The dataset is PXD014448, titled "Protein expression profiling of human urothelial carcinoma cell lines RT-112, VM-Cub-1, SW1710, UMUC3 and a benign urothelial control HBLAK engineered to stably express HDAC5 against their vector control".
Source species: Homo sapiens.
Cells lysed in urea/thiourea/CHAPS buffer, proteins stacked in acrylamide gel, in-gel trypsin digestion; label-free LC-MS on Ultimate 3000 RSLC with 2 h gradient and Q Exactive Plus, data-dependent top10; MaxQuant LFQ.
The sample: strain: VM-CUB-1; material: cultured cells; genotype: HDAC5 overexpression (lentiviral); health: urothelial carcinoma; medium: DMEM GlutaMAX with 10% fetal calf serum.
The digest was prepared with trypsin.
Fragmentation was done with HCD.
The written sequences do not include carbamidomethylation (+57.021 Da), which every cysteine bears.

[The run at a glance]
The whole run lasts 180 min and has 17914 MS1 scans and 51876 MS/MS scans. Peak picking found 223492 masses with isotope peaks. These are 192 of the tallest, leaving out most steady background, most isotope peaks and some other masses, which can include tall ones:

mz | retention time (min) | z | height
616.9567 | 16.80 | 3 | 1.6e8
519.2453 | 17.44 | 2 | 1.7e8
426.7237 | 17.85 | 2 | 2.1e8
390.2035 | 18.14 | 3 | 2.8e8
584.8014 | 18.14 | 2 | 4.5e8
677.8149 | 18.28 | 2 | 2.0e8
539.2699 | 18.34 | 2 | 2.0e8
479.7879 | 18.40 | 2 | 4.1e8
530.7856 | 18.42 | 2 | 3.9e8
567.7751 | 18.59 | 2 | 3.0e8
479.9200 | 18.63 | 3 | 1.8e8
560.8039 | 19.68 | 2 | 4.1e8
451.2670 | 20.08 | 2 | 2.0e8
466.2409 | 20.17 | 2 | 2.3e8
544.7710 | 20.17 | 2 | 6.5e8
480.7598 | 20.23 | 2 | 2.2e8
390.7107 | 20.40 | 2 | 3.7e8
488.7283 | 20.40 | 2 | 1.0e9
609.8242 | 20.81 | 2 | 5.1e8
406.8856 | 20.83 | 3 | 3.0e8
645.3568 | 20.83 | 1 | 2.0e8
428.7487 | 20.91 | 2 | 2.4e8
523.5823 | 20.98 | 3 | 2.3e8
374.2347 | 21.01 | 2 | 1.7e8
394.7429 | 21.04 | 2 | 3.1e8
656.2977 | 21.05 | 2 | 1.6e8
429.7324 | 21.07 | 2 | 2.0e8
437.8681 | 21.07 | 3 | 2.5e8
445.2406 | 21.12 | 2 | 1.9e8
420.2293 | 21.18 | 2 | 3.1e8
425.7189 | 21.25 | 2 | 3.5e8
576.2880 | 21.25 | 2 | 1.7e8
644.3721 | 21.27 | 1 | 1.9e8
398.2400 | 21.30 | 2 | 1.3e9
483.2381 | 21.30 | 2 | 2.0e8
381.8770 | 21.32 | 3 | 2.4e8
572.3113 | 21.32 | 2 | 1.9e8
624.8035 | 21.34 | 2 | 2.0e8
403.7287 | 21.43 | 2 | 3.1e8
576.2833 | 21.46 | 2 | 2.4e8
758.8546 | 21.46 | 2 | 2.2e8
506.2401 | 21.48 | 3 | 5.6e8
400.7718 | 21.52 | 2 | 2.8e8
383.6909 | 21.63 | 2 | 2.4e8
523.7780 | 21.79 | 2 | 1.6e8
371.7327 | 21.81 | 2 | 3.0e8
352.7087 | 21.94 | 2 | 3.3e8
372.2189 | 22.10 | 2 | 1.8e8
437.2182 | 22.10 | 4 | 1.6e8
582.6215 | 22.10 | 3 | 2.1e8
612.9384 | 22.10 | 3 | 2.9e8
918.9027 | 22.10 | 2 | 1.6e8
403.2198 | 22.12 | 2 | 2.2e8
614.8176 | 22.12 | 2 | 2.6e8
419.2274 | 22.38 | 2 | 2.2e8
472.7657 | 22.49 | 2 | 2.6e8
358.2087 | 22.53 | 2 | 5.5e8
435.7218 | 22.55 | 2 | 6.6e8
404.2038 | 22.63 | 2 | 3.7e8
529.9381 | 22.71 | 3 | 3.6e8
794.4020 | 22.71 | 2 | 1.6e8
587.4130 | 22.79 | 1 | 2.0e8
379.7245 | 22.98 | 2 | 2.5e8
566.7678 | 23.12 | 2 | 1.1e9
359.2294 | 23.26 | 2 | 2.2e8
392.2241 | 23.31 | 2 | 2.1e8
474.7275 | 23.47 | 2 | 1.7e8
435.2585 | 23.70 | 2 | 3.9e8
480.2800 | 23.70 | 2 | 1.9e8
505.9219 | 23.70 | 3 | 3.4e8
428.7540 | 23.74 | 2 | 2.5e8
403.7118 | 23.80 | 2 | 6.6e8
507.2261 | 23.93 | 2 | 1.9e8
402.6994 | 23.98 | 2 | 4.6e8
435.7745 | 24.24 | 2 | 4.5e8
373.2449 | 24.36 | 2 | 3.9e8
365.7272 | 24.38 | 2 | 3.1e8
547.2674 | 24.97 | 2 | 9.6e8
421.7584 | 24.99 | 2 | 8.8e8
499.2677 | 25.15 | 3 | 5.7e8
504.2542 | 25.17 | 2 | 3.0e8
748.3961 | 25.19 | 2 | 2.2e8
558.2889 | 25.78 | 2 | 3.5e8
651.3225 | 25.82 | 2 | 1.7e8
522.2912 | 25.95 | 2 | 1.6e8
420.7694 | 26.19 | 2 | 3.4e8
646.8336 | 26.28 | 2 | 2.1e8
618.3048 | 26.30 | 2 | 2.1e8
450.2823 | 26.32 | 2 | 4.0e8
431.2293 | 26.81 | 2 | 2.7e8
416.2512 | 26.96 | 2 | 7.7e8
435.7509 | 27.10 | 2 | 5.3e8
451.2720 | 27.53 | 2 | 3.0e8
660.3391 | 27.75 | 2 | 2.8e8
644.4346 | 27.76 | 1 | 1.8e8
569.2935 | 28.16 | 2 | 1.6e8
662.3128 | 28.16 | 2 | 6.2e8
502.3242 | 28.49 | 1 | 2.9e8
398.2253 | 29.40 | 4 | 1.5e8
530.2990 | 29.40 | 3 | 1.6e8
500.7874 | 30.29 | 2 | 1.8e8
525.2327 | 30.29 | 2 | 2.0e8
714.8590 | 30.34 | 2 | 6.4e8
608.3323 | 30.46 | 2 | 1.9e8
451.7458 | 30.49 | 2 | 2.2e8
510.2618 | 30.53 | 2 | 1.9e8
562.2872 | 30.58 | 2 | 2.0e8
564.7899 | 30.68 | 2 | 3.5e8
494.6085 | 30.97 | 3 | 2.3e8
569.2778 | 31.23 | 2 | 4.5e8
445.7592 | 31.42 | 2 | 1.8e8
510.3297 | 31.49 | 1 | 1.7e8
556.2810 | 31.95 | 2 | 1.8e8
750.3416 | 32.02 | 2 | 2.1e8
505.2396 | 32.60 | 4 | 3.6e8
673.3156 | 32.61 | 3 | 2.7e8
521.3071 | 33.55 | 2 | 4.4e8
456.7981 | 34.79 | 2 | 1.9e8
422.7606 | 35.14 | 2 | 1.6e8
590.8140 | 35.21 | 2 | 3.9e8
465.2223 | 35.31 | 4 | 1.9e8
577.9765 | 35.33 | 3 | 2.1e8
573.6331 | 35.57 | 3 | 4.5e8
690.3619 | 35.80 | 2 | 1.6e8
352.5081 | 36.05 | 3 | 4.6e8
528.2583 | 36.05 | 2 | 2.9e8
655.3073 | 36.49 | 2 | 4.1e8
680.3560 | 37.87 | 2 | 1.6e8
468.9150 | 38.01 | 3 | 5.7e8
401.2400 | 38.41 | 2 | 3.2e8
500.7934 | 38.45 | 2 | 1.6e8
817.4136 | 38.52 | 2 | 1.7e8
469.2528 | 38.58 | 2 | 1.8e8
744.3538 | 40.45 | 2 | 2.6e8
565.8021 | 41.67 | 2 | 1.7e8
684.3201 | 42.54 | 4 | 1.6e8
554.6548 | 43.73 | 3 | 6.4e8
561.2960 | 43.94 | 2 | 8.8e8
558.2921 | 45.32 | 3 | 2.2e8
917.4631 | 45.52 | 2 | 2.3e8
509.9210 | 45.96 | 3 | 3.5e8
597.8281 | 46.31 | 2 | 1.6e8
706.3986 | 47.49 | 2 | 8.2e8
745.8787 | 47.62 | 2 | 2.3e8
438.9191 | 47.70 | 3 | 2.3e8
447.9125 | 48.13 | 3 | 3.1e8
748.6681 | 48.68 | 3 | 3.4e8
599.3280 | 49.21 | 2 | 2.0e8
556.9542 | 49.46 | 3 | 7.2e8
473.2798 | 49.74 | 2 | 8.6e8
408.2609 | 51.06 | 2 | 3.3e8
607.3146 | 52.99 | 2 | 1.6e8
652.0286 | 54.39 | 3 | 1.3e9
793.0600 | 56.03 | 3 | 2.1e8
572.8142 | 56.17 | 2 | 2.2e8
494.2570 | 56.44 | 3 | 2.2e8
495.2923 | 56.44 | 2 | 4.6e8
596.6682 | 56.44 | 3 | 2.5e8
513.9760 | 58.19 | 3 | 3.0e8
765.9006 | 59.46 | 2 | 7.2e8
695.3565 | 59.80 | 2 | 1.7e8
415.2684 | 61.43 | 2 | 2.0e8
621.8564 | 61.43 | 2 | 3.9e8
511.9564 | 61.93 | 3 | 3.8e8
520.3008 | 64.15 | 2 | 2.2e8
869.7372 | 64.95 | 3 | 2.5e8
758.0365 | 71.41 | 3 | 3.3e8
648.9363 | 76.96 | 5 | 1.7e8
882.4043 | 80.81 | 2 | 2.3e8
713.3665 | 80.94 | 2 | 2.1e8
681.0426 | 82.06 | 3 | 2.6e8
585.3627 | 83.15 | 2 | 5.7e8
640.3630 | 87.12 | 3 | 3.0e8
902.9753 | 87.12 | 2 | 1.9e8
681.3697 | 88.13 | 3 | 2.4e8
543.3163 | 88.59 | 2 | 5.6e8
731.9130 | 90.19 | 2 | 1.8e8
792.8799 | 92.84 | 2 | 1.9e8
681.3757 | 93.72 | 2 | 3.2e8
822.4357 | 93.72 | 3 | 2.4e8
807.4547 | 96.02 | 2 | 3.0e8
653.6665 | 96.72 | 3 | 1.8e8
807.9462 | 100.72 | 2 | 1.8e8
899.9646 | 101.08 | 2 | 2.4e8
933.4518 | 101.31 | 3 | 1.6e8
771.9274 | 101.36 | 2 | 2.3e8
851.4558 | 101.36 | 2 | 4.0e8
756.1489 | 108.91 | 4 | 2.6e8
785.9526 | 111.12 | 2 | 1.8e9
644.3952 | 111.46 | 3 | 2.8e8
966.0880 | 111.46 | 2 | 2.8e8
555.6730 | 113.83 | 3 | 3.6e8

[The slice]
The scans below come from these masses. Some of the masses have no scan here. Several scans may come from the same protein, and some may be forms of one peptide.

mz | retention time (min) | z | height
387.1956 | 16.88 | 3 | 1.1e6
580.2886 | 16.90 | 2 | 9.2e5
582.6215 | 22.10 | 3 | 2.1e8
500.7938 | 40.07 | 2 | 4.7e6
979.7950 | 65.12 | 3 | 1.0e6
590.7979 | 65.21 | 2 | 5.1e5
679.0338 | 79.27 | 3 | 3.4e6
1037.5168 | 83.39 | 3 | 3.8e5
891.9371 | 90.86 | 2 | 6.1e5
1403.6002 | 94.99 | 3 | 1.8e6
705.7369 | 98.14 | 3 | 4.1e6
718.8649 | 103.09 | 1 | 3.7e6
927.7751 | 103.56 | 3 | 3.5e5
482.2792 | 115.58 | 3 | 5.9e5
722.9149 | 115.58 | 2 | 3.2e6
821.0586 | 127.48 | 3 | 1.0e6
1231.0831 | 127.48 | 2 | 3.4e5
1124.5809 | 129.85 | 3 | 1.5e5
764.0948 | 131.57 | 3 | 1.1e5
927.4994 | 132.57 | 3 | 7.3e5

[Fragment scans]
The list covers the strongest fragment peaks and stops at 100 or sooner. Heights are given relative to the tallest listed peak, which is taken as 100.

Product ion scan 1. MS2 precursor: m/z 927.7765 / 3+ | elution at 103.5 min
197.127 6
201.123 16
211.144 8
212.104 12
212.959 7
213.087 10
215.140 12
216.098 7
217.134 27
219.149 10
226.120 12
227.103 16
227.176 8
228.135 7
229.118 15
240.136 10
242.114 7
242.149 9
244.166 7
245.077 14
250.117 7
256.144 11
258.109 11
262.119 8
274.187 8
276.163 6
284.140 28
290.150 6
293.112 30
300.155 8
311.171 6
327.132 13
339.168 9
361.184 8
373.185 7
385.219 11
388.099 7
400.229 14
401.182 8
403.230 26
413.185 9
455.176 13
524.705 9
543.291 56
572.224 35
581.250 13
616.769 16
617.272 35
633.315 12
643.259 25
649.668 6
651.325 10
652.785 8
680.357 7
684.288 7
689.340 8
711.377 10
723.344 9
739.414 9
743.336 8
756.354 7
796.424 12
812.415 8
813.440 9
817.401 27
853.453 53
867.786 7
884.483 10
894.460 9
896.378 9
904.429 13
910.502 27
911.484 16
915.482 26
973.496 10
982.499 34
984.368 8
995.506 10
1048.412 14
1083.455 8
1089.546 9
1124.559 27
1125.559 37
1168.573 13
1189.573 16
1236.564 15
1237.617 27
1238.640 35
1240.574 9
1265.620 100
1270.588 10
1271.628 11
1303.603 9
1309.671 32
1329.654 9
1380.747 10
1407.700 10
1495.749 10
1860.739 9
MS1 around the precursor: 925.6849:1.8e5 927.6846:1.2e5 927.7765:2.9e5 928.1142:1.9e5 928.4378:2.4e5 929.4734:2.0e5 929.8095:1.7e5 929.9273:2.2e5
Peptide call: AASGEDSTEEALAAAAAPWEGGPVPGVDR
Conf.: 90%
From: WASH complex subunit 2A (WASHC2A, Q641Q2)
What each peak is:
b3-H2O: 212.104
ASG internal: 216.098
AAP internal: 240.136
y2: 290.150
AAAP internal: 311.171
PWE internal: 413.185
y5: 543.291
y12++: 633.315
y7: 739.414
y8: 796.424
y9: 853.453
y19-NH3++: 894.460
y10: 982.499
b11: 1048.412
y11: 1168.573
y12: 1265.620
y14: 1407.700

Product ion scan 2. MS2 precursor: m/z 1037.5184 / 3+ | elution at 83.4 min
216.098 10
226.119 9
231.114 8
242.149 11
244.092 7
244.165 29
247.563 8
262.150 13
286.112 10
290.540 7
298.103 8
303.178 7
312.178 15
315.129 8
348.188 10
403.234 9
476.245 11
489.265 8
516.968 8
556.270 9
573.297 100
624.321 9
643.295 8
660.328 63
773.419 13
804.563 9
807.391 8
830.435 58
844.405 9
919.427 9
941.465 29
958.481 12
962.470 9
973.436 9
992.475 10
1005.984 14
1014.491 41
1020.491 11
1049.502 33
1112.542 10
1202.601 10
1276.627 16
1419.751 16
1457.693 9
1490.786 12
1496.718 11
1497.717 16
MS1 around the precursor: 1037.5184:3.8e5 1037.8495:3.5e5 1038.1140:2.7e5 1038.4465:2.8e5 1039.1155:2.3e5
Peptide call: GNNILIVAHASSLEACTCQLQGLSPQNSK
Conf.: 90%
From: Ubiquitin-associated and SH3 domain-containing protein B (UBASH3B, Q8TF42)
What each peak is:
PQ internal: 226.119
QL internal: 242.149
b3: 286.112
y3: 348.188
y4: 476.245
y5-NH3: 556.270
y5: 573.297
y6-NH3: 643.295
y6: 660.328
y7: 773.419
y8: 830.435
y9-NH3: 941.465
y9: 958.481
b19++: 1020.491
b14: 1419.751
b15: 1490.786

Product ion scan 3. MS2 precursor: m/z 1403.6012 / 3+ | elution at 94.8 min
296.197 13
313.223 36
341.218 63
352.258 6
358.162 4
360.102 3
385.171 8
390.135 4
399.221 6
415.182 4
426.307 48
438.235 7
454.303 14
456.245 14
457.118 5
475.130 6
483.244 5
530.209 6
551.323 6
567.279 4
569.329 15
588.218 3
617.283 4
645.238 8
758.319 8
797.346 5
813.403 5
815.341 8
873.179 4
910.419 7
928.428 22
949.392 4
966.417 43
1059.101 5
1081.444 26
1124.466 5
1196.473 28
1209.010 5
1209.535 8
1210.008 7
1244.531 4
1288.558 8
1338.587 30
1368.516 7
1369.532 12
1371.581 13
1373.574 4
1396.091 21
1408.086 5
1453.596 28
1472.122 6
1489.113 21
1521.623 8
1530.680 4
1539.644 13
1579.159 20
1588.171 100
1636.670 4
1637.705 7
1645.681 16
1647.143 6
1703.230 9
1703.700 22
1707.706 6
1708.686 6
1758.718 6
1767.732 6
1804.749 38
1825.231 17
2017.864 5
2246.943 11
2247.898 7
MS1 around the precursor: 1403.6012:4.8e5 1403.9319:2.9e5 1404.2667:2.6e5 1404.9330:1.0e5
Peptide call: DGEGQEQGKEDGEGEEQGNRDGETEEQQQADGVGTEQEK with an M+2 precursor
Conf.: 45%
From: Leucine-rich repeat transmembrane protein CCDC168 (CCDC168, Q8NDH2), if the peptide is right
What each peak is:
y5-NH3: 617.283
y25++: 1396.091
y27++: 1489.113
y31++: 1703.700
b33++: 1758.718
y37++: 2017.864

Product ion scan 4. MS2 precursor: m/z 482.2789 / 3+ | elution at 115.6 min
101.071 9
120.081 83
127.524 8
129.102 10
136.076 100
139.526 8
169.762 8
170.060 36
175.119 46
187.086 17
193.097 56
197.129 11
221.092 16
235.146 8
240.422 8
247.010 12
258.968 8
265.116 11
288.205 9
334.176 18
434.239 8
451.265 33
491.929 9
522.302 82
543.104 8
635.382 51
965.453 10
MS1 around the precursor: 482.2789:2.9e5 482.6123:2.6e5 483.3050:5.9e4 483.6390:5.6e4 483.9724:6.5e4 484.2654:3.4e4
Peptide call: GYLLTYVIAYIR
Conf.: 99%
From: Alkyldihydroxyacetonephosphate synthase, peroxisomal (AGPS, O00116)
What each peak is:
imm(Y): 136.076
y1: 175.119
a2: 193.097
b2: 221.092
TY internal: 265.116
y2: 288.205
b3: 334.176
y3-NH3: 434.239
y3: 451.265
y4: 522.302
y5: 635.382

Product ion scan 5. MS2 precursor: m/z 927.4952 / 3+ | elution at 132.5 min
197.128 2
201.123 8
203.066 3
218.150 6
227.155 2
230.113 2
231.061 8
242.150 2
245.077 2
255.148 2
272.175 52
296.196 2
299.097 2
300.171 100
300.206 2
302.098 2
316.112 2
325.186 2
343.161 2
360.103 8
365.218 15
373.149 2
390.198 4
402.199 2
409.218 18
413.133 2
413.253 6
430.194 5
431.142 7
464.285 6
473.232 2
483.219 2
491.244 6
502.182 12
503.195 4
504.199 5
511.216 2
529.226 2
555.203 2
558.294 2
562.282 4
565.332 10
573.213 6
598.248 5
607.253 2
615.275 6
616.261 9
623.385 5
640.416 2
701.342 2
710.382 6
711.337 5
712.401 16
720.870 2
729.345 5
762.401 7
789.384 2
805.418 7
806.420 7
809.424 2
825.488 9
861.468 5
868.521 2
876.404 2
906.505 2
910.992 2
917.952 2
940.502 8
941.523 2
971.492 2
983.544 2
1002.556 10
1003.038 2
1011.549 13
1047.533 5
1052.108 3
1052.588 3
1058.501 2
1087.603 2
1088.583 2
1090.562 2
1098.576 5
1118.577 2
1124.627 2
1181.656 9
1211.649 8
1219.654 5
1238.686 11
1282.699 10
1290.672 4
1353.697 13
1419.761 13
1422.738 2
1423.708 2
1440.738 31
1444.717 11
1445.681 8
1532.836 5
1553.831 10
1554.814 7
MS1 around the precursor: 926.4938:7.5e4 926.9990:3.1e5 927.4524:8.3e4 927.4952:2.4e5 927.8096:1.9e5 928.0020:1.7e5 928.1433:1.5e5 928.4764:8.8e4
Peptide call: YYTLNGSKLWISN(deam)GGLADIFTVFAK with an M+1 precursor
Conf.: 90%
From: Very long-chain specific acyl-CoA dehydrogenase, mitochondrial (ACADVL, P49748)
What each peak is:
y2-NH3: 201.123
y2: 218.150
GLA internal: 242.150
N(deam)GGL internal: 343.161
y3: 365.218
y7++: 413.253
y4: 464.285
y5: 565.332
y6: 712.401
y14++: 720.870
y7: 825.488
y8: 940.502
y9: 1011.549
y10: 1124.627
y11: 1181.656
y12: 1238.686
y13: 1353.697
y14-H2O: 1422.738
y14-NH3: 1423.708
y14: 1440.738
y15: 1553.831

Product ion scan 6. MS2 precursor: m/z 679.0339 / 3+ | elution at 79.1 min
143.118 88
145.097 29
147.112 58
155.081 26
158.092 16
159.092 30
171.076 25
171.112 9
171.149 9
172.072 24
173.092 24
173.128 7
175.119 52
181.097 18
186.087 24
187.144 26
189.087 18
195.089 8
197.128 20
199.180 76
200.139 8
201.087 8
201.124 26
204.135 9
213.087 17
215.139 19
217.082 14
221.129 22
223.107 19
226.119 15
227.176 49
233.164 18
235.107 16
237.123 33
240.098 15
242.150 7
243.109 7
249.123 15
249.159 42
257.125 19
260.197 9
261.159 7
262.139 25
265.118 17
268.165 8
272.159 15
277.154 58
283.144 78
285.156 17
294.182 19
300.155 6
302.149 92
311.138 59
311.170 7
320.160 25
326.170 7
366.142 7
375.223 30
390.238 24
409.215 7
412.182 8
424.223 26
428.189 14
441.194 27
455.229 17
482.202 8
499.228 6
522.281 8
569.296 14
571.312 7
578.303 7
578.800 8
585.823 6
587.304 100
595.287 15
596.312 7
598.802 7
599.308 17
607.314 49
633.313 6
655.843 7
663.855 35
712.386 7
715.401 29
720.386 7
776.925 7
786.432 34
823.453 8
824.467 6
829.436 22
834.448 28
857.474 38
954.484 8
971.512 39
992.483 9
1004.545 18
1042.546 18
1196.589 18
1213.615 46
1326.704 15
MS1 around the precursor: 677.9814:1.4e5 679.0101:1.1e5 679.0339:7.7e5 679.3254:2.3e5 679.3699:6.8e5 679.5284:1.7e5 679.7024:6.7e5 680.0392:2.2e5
Peptide call: ATFYLLIGNANAAKPDLDK
Conf.: 99%
From: Mitochondrial import receptor subunit TOM70 (TOMM70, O94826)
What each peak is:
a2: 145.097
y1: 147.112
b2-H2O: 155.081
b2: 173.092
GNA internal: 243.109
ANA internal: 257.125
y2: 262.139
IGN internal: 285.156
b3-H2O: 302.149
b3: 320.160
PDL internal: 326.170
y3: 375.223
YLL internal: 390.238
FYL internal: 424.223
PDLD internal: 441.194
y5-H2O: 569.296
b5-H2O: 578.303
y11++: 578.800
y5: 587.304
b5: 596.312
y12-NH3++: 598.802
y12++: 607.314
y13++: 663.855
y6: 715.401
y14++: 720.386
y15++: 776.925
y7: 786.432
y8: 857.474
y9-NH3: 954.484
y9: 971.512
y10: 1042.546
y12-NH3: 1196.589
y12: 1213.615
y13: 1326.704

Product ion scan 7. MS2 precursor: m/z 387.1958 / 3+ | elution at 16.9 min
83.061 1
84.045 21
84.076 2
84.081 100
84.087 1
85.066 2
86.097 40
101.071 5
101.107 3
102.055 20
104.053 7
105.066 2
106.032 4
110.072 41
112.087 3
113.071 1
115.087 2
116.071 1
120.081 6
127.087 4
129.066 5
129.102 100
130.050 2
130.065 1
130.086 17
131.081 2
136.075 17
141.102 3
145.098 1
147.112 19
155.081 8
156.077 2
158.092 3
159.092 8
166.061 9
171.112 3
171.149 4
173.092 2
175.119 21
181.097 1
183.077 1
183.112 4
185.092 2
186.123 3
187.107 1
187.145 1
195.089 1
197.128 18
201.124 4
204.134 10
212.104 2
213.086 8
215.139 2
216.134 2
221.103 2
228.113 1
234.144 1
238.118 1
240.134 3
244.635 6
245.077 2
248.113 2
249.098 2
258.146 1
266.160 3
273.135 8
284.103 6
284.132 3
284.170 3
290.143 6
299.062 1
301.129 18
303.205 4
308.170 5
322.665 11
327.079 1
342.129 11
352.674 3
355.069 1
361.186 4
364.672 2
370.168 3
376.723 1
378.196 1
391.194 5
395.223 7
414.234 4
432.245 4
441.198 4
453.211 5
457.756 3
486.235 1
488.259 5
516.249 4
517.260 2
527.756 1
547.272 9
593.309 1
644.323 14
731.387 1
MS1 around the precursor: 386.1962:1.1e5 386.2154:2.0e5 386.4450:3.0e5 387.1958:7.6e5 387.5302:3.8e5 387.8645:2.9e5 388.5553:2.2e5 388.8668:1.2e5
Peptide call: SKYHPDEVGK
Conf.: 99%
From: Serrate RNA effector molecule homolog (SRRT, Q9BXP5)
What each peak is:
imm(E-H2O): 84.045
imm(K-NH3): 84.081
imm(K): 101.107
imm(E): 102.055
imm(H): 110.072
y1-H2O: 129.102
y1-NH3: 130.086
imm(Y): 136.075
y1: 147.112
b3-H2O++: 181.097
y2-H2O: 186.123
y2-NH3: 187.107
y2: 204.134
b2: 216.134
y3: 303.205
y6++: 322.665
PDE internal: 342.129
b3-H2O: 361.186
b6++: 364.672
y7++: 391.194
y4-H2O: 414.234
y4: 432.245
PDEV internal: 441.198
y5: 547.272
y6: 644.323

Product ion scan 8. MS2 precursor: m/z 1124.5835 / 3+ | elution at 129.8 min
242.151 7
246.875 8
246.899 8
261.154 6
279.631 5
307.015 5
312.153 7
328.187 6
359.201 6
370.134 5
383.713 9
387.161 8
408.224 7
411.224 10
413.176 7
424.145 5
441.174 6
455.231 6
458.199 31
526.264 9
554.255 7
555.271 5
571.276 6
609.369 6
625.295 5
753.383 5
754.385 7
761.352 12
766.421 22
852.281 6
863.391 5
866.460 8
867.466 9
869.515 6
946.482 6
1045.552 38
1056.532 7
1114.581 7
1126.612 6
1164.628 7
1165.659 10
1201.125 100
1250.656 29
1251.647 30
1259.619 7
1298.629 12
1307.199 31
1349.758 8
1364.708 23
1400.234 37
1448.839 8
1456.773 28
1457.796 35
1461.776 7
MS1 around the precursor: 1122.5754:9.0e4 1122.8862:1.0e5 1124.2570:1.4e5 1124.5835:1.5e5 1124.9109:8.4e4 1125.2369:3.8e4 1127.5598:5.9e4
Peptide call: ASNNALADLVPVDVVVNMSLAAAWYSGVNRPR with an M+2 precursor
Conf.: 90%
From: Fatty acyl-CoA reductase 1 (FAR1, Q8WVX9)
What each peak is:
PVD internal: 312.153
DLV internal: 328.187
b4-NH3: 370.134
b4: 387.161
VPVD internal: 411.224
b5-NH3: 441.174
b5: 458.199
b6-NH3: 554.255
b6: 571.276
b7-NH3: 625.295
y17++: 946.482
y19++: 1045.552
y22++: 1201.125
y23++: 1250.656
y11-NH3: 1259.619
y24++: 1307.199
y25++: 1364.708
y26++: 1400.234
y27++: 1456.773

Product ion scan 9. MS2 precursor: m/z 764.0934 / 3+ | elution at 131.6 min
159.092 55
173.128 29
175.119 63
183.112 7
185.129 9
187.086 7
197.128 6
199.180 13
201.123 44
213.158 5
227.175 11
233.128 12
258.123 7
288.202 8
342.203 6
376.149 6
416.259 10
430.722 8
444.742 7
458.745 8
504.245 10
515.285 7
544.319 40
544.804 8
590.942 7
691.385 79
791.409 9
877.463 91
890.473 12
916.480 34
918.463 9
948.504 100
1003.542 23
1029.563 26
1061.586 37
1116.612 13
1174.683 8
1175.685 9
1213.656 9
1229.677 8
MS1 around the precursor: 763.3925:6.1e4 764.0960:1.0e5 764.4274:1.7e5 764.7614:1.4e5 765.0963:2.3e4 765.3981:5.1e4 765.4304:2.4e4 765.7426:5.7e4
Peptide call: LSPYDKLEGLLIAWFQQIR
Conf.: 99%
From: Major centromere autoantigen B (CENPB, P07199)
What each peak is:
imm(W): 159.092
a2: 173.128
y1: 175.119
b2-H2O: 183.112
IA internal: 185.129
LL-CO internal: 199.180
b2: 201.123
LL internal: 227.175
AW internal: 258.123
y2: 288.202
PYD internal: 376.149
y3: 416.259
y6-NH3++: 430.722
PYDK internal: 504.245
y4: 544.319
y5: 691.385
y6: 877.463
y7: 948.504
y8: 1061.586
b11: 1229.677

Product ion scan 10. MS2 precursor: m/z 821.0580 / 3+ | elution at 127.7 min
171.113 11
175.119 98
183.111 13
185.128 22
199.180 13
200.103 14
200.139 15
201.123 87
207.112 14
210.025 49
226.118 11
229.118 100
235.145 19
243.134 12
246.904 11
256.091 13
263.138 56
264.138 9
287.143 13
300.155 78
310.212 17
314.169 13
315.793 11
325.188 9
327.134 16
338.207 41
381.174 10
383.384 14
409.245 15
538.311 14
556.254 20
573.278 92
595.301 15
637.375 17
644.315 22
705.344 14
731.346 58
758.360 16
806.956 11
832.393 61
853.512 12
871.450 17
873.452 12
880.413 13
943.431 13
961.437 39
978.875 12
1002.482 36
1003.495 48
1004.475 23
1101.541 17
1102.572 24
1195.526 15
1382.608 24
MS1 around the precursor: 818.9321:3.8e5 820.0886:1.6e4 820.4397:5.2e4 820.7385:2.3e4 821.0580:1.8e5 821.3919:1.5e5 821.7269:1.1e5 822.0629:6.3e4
Peptide call: DLALEYYVLGESFETSAPWDR
Conf.: 99%
From: Alkyldihydroxyacetonephosphate synthase, peroxisomal (AGPS, O00116)
What each peak is:
LG internal: 171.113
y1: 175.119
LA internal: 185.128
a2: 201.123
b2: 229.118
YV-CO internal: 235.145
LE internal: 243.134
YV internal: 263.138
y4++: 287.143
b3: 300.155
ALE internal: 314.169
YY internal: 327.134
y4-NH3: 556.254
y4: 573.278
y5: 644.315
b6: 705.344
y6: 731.346
y7: 832.393
y8-H2O: 943.431
y8: 961.437
y10: 1195.526

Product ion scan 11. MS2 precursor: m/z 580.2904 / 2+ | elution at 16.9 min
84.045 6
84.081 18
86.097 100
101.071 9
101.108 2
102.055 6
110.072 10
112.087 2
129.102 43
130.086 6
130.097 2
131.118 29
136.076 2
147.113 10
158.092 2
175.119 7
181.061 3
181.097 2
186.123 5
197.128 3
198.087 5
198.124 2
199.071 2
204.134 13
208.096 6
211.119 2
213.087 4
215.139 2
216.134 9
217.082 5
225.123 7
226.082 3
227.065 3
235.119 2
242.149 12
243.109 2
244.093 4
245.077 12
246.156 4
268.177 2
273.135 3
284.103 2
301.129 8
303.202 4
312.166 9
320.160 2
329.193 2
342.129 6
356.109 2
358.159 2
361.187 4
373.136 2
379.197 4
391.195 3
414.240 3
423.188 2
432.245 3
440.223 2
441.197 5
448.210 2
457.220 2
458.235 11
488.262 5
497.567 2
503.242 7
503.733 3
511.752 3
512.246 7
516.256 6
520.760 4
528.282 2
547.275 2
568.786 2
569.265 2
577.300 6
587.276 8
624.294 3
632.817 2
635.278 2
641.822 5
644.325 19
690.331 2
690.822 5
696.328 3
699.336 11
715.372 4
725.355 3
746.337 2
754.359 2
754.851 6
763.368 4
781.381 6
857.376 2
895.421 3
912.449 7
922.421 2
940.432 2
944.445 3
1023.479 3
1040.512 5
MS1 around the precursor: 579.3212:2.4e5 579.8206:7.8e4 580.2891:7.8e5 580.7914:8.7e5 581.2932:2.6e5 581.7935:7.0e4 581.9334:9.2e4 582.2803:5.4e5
Same neutral mass as scan 7, in a different charge state and at about the same time. Recurring here: scan 7's b2, y1, y2, y3, y4, y5, y6 and y7++.
Peptide call: SKYHPDEVGK
Conf.: 99%
From: Serrate RNA effector molecule homolog (SRRT, Q9BXP5)
What each peak is:
imm(E-H2O): 84.045
imm(K-NH3): 84.081
imm(K): 101.108
imm(E): 102.055
imm(H): 110.072
y1-H2O: 129.102
y1-NH3: 130.086
imm(Y): 136.076
y1: 147.113
y2-H2O: 186.123
b2-H2O: 198.124
y2: 204.134
b2: 216.134
y3: 303.202
b3-H2O: 361.187
b3: 379.197
y7++: 391.195
y4: 432.245
a4: 488.262
b4: 516.256
y5: 547.275
y6: 644.325
y7-H2O: 763.368
y7: 781.381
b7: 857.376
y8: 944.445

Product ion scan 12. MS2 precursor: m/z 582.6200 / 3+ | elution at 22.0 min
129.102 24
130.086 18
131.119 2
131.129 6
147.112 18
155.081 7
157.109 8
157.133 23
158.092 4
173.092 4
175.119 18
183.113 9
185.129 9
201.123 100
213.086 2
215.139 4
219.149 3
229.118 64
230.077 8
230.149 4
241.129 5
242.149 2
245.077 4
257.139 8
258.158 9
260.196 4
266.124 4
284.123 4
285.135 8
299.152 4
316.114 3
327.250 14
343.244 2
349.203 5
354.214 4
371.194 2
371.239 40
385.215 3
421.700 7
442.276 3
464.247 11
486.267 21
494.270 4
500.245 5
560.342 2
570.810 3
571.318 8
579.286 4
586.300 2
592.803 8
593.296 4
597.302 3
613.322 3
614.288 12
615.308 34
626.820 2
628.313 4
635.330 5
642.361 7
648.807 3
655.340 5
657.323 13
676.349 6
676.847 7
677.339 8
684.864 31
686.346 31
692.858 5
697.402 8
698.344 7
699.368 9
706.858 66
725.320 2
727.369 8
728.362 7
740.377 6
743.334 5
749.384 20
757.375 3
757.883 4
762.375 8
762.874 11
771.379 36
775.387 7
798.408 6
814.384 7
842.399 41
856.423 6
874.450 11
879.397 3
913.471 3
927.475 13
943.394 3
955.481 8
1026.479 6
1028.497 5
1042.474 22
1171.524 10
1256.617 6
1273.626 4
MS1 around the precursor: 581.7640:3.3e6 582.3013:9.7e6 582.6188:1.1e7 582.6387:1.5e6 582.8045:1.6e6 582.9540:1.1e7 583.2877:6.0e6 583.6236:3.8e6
Peptide call: LQEELNTTDLYSYR with an M+1 precursor
Conf.: 30%
From: tRNA (32-2'-O)-methyltransferase regulator THADA (THADA, Q6YHU6), if the peptide is right
What each peak is:
y1-H2O: 157.109
y1-NH3: 158.092
y1: 175.119
b2: 242.149
b3: 371.194
b4: 500.245
b5: 613.322
a6: 699.368
b6: 727.369
y12-H2O++: 743.334
b9-H2O: 1026.479

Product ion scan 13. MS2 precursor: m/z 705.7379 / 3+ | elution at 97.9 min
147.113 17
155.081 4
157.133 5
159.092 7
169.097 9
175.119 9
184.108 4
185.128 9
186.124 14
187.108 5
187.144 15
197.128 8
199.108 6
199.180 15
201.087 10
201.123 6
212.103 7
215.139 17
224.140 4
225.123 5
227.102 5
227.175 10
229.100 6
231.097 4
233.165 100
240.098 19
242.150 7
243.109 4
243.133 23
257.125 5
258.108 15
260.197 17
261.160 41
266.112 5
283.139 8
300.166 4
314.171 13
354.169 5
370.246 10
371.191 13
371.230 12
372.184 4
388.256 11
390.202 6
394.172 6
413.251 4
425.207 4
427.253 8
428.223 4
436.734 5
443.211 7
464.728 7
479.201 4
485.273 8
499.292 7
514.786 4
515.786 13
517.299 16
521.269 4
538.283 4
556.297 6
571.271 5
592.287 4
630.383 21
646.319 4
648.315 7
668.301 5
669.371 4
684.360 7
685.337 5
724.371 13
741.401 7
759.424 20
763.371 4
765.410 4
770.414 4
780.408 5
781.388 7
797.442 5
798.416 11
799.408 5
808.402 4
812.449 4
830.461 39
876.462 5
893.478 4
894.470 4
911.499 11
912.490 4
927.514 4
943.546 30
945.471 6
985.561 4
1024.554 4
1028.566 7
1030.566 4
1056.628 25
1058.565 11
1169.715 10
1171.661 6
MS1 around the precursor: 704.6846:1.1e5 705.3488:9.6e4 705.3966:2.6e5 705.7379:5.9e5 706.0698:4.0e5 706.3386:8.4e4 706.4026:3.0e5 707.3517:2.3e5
Peptide call: unassigned

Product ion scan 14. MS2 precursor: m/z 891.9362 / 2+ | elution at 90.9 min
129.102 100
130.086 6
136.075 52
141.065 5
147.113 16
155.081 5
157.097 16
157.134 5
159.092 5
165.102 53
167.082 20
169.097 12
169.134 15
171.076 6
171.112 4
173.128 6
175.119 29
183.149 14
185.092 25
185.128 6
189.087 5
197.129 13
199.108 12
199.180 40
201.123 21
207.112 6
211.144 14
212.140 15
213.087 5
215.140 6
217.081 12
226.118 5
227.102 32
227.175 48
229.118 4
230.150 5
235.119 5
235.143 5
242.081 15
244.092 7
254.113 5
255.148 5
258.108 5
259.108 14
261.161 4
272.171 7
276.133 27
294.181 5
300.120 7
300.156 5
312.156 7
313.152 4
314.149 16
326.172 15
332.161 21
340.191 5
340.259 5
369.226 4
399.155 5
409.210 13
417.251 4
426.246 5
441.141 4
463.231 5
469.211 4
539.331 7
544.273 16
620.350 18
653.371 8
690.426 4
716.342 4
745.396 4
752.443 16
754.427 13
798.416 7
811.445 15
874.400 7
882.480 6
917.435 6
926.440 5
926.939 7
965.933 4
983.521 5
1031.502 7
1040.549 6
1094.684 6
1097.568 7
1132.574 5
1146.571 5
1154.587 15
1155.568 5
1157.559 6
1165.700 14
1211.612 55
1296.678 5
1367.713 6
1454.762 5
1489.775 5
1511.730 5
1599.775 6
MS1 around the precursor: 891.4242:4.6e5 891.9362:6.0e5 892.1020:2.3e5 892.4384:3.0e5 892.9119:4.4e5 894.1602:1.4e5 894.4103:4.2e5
Peptide call: PSSGSGVGGGGTAGPGTGGLPR
Conf.: 99%
From: Mitochondrial import receptor subunit TOM70 (TOMM70, O94826)
What each peak is:
a2: 157.097
b2-H2O: 167.082
y1: 175.119
b2: 185.092
AGP internal: 226.118
b3-H2O: 254.113
y2-NH3: 255.148
y2: 272.171
GPGT internal: 313.152
y8: 754.427
y9: 811.445
y10: 882.480
y11: 983.521
y12: 1040.549
y13: 1097.568
y14: 1154.587
y15: 1211.612
y17: 1367.713
y18: 1454.762
b20: 1511.730

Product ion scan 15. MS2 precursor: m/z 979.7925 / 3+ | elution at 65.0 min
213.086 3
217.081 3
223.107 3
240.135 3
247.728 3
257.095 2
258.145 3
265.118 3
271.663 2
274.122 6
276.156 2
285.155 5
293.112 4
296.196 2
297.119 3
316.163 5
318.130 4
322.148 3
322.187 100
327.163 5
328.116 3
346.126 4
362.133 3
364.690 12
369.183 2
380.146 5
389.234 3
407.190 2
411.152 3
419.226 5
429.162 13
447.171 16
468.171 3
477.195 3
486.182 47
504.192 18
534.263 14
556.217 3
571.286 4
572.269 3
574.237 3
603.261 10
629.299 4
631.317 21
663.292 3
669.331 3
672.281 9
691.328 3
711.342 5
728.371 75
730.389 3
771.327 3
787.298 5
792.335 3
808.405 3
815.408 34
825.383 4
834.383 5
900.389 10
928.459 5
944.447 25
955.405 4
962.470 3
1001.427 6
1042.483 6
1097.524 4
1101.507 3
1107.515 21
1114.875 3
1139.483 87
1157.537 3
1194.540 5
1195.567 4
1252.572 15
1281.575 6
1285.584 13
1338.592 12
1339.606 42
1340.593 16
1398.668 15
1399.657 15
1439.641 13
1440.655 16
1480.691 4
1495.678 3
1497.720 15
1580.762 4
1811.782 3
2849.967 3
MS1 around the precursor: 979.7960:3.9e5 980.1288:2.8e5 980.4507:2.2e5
Peptide call: GQVTLYEHNNELVTGSSYESPPPDFR with an M+1 precursor
Conf.: 90%
From: Aladin (AAAS, Q9NRG9)
What each peak is:
PD internal: 213.086
ES internal: 217.081
VTG-H2O internal: 240.135
VTG internal: 258.145
YE-CO internal: 265.118
b3: 285.155
YE internal: 293.112
y5++: 316.163
y2: 322.187
SYE-H2O internal: 362.133
y6++: 364.690
SYE internal: 380.146
PPPD internal: 407.190
YESP internal: 477.195
y4: 534.263
y5: 631.317
b12-NH3++: 691.328
y6-NH3: 711.342
y6: 728.371
y7: 815.408
b8: 928.459
y8: 944.447
b9: 1042.483
y9: 1107.515
y10: 1194.540
y11: 1281.575
b11: 1285.584
y12: 1338.592
y12 13C: 1339.606
b12: 1398.668
y13: 1439.641
y13 13C: 1440.655
b13-NH3: 1480.691
b13: 1497.720
b14-H2O: 1580.762

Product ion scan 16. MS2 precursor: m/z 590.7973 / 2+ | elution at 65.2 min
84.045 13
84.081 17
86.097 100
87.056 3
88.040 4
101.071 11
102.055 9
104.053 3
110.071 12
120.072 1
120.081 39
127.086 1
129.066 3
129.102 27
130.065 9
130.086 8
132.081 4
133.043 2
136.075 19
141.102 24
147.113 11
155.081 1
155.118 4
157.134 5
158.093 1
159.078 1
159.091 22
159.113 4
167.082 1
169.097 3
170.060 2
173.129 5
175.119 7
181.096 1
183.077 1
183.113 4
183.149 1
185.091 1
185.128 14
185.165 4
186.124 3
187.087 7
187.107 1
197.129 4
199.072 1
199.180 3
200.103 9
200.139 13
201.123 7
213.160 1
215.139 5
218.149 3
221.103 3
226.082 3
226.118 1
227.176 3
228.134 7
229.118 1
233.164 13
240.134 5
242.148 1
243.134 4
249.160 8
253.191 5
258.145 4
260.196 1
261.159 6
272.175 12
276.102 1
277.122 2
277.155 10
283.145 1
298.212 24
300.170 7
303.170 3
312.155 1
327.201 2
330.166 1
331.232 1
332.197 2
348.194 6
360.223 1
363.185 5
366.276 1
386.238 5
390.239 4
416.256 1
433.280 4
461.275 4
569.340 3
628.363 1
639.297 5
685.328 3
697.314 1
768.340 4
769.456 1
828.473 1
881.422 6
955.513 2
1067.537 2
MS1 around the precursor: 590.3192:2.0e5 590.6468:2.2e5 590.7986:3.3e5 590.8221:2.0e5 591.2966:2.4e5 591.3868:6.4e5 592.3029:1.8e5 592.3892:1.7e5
Peptide call: LWIEFESEK
Conf.: 98%
From: E3 ubiquitin-protein ligase NEDD4-like (NEDD4L, Q96PU5)
What each peak is:
imm(E-H2O): 84.045
imm(K-NH3): 84.081
imm(L/I): 86.097
imm(E): 102.055
imm(F): 120.081
y1-H2O: 129.102
y1-NH3: 130.086
y1: 147.113
imm(W): 159.091
y2-H2O: 258.145
a2: 272.175
b2: 300.170
y3: 363.185
y5: 639.297
y6: 768.340
y7: 881.422

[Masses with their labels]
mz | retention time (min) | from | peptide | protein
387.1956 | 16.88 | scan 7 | SKYHPDEVGK | SRRT
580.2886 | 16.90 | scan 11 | SKYHPDEVGK | SRRT
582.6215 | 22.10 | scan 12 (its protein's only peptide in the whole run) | LQEELNTTDLYSYR with an M+1 precursor (only a guess) | THADA, if the peptide is right (rests on one peptide)
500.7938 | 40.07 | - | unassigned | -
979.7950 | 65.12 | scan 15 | GQVTLYEHNNELVTGSSYESPPPDFR with an M+1 precursor | AAAS
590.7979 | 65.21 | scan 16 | LWIEFESEK | NEDD4L
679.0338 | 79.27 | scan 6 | ATFYLLIGNANAAKPDLDK | TOMM70
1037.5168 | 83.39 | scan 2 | GNNILIVAHASSLEACTCQLQGLSPQNSK | UBASH3B
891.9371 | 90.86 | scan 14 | PSSGSGVGGGGTAGPGTGGLPR | TOMM70
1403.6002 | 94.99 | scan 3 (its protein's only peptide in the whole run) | DGEGQEQGKEDGEGEEQGNRDGETEEQQQADGVGTEQEK with an M+2 precursor (only a guess) | CCDC168, if the peptide is right (rests on one peptide)
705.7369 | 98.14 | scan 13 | unassigned | -
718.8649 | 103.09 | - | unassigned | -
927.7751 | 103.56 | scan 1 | AASGEDSTEEALAAAAAPWEGGPVPGVDR | WASHC2A
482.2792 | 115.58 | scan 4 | GYLLTYVIAYIR | AGPS
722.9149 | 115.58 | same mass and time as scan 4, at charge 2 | GYLLTYVIAYIR | AGPS
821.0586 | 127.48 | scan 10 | DLALEYYVLGESFETSAPWDR | AGPS
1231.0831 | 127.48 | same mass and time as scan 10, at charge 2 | DLALEYYVLGESFETSAPWDR | AGPS
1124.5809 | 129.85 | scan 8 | ASNNALADLVPVDVVVNMSLAAAWYSGVNRPR with an M+2 precursor | FAR1
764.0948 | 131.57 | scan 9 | LSPYDKLEGLLIAWFQQIR | CENPB
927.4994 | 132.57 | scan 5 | YYTLNGSKLWISN(deam)GGLADIFTVFAK with an M+1 precursor | ACADVL

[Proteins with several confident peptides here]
- Scans 4 and 10: 2 peptides of Alkyldihydroxyacetonephosphate synthase, peroxisomal (AGPS, O00116). These scans cover residues 504-536 of its 658 residues.
- Scans 6 and 14: 2 peptides of Mitochondrial import receptor subunit TOM70 (TOMM70, O94826). These scans cover residues 17-38 and 336-354 of its 608 residues.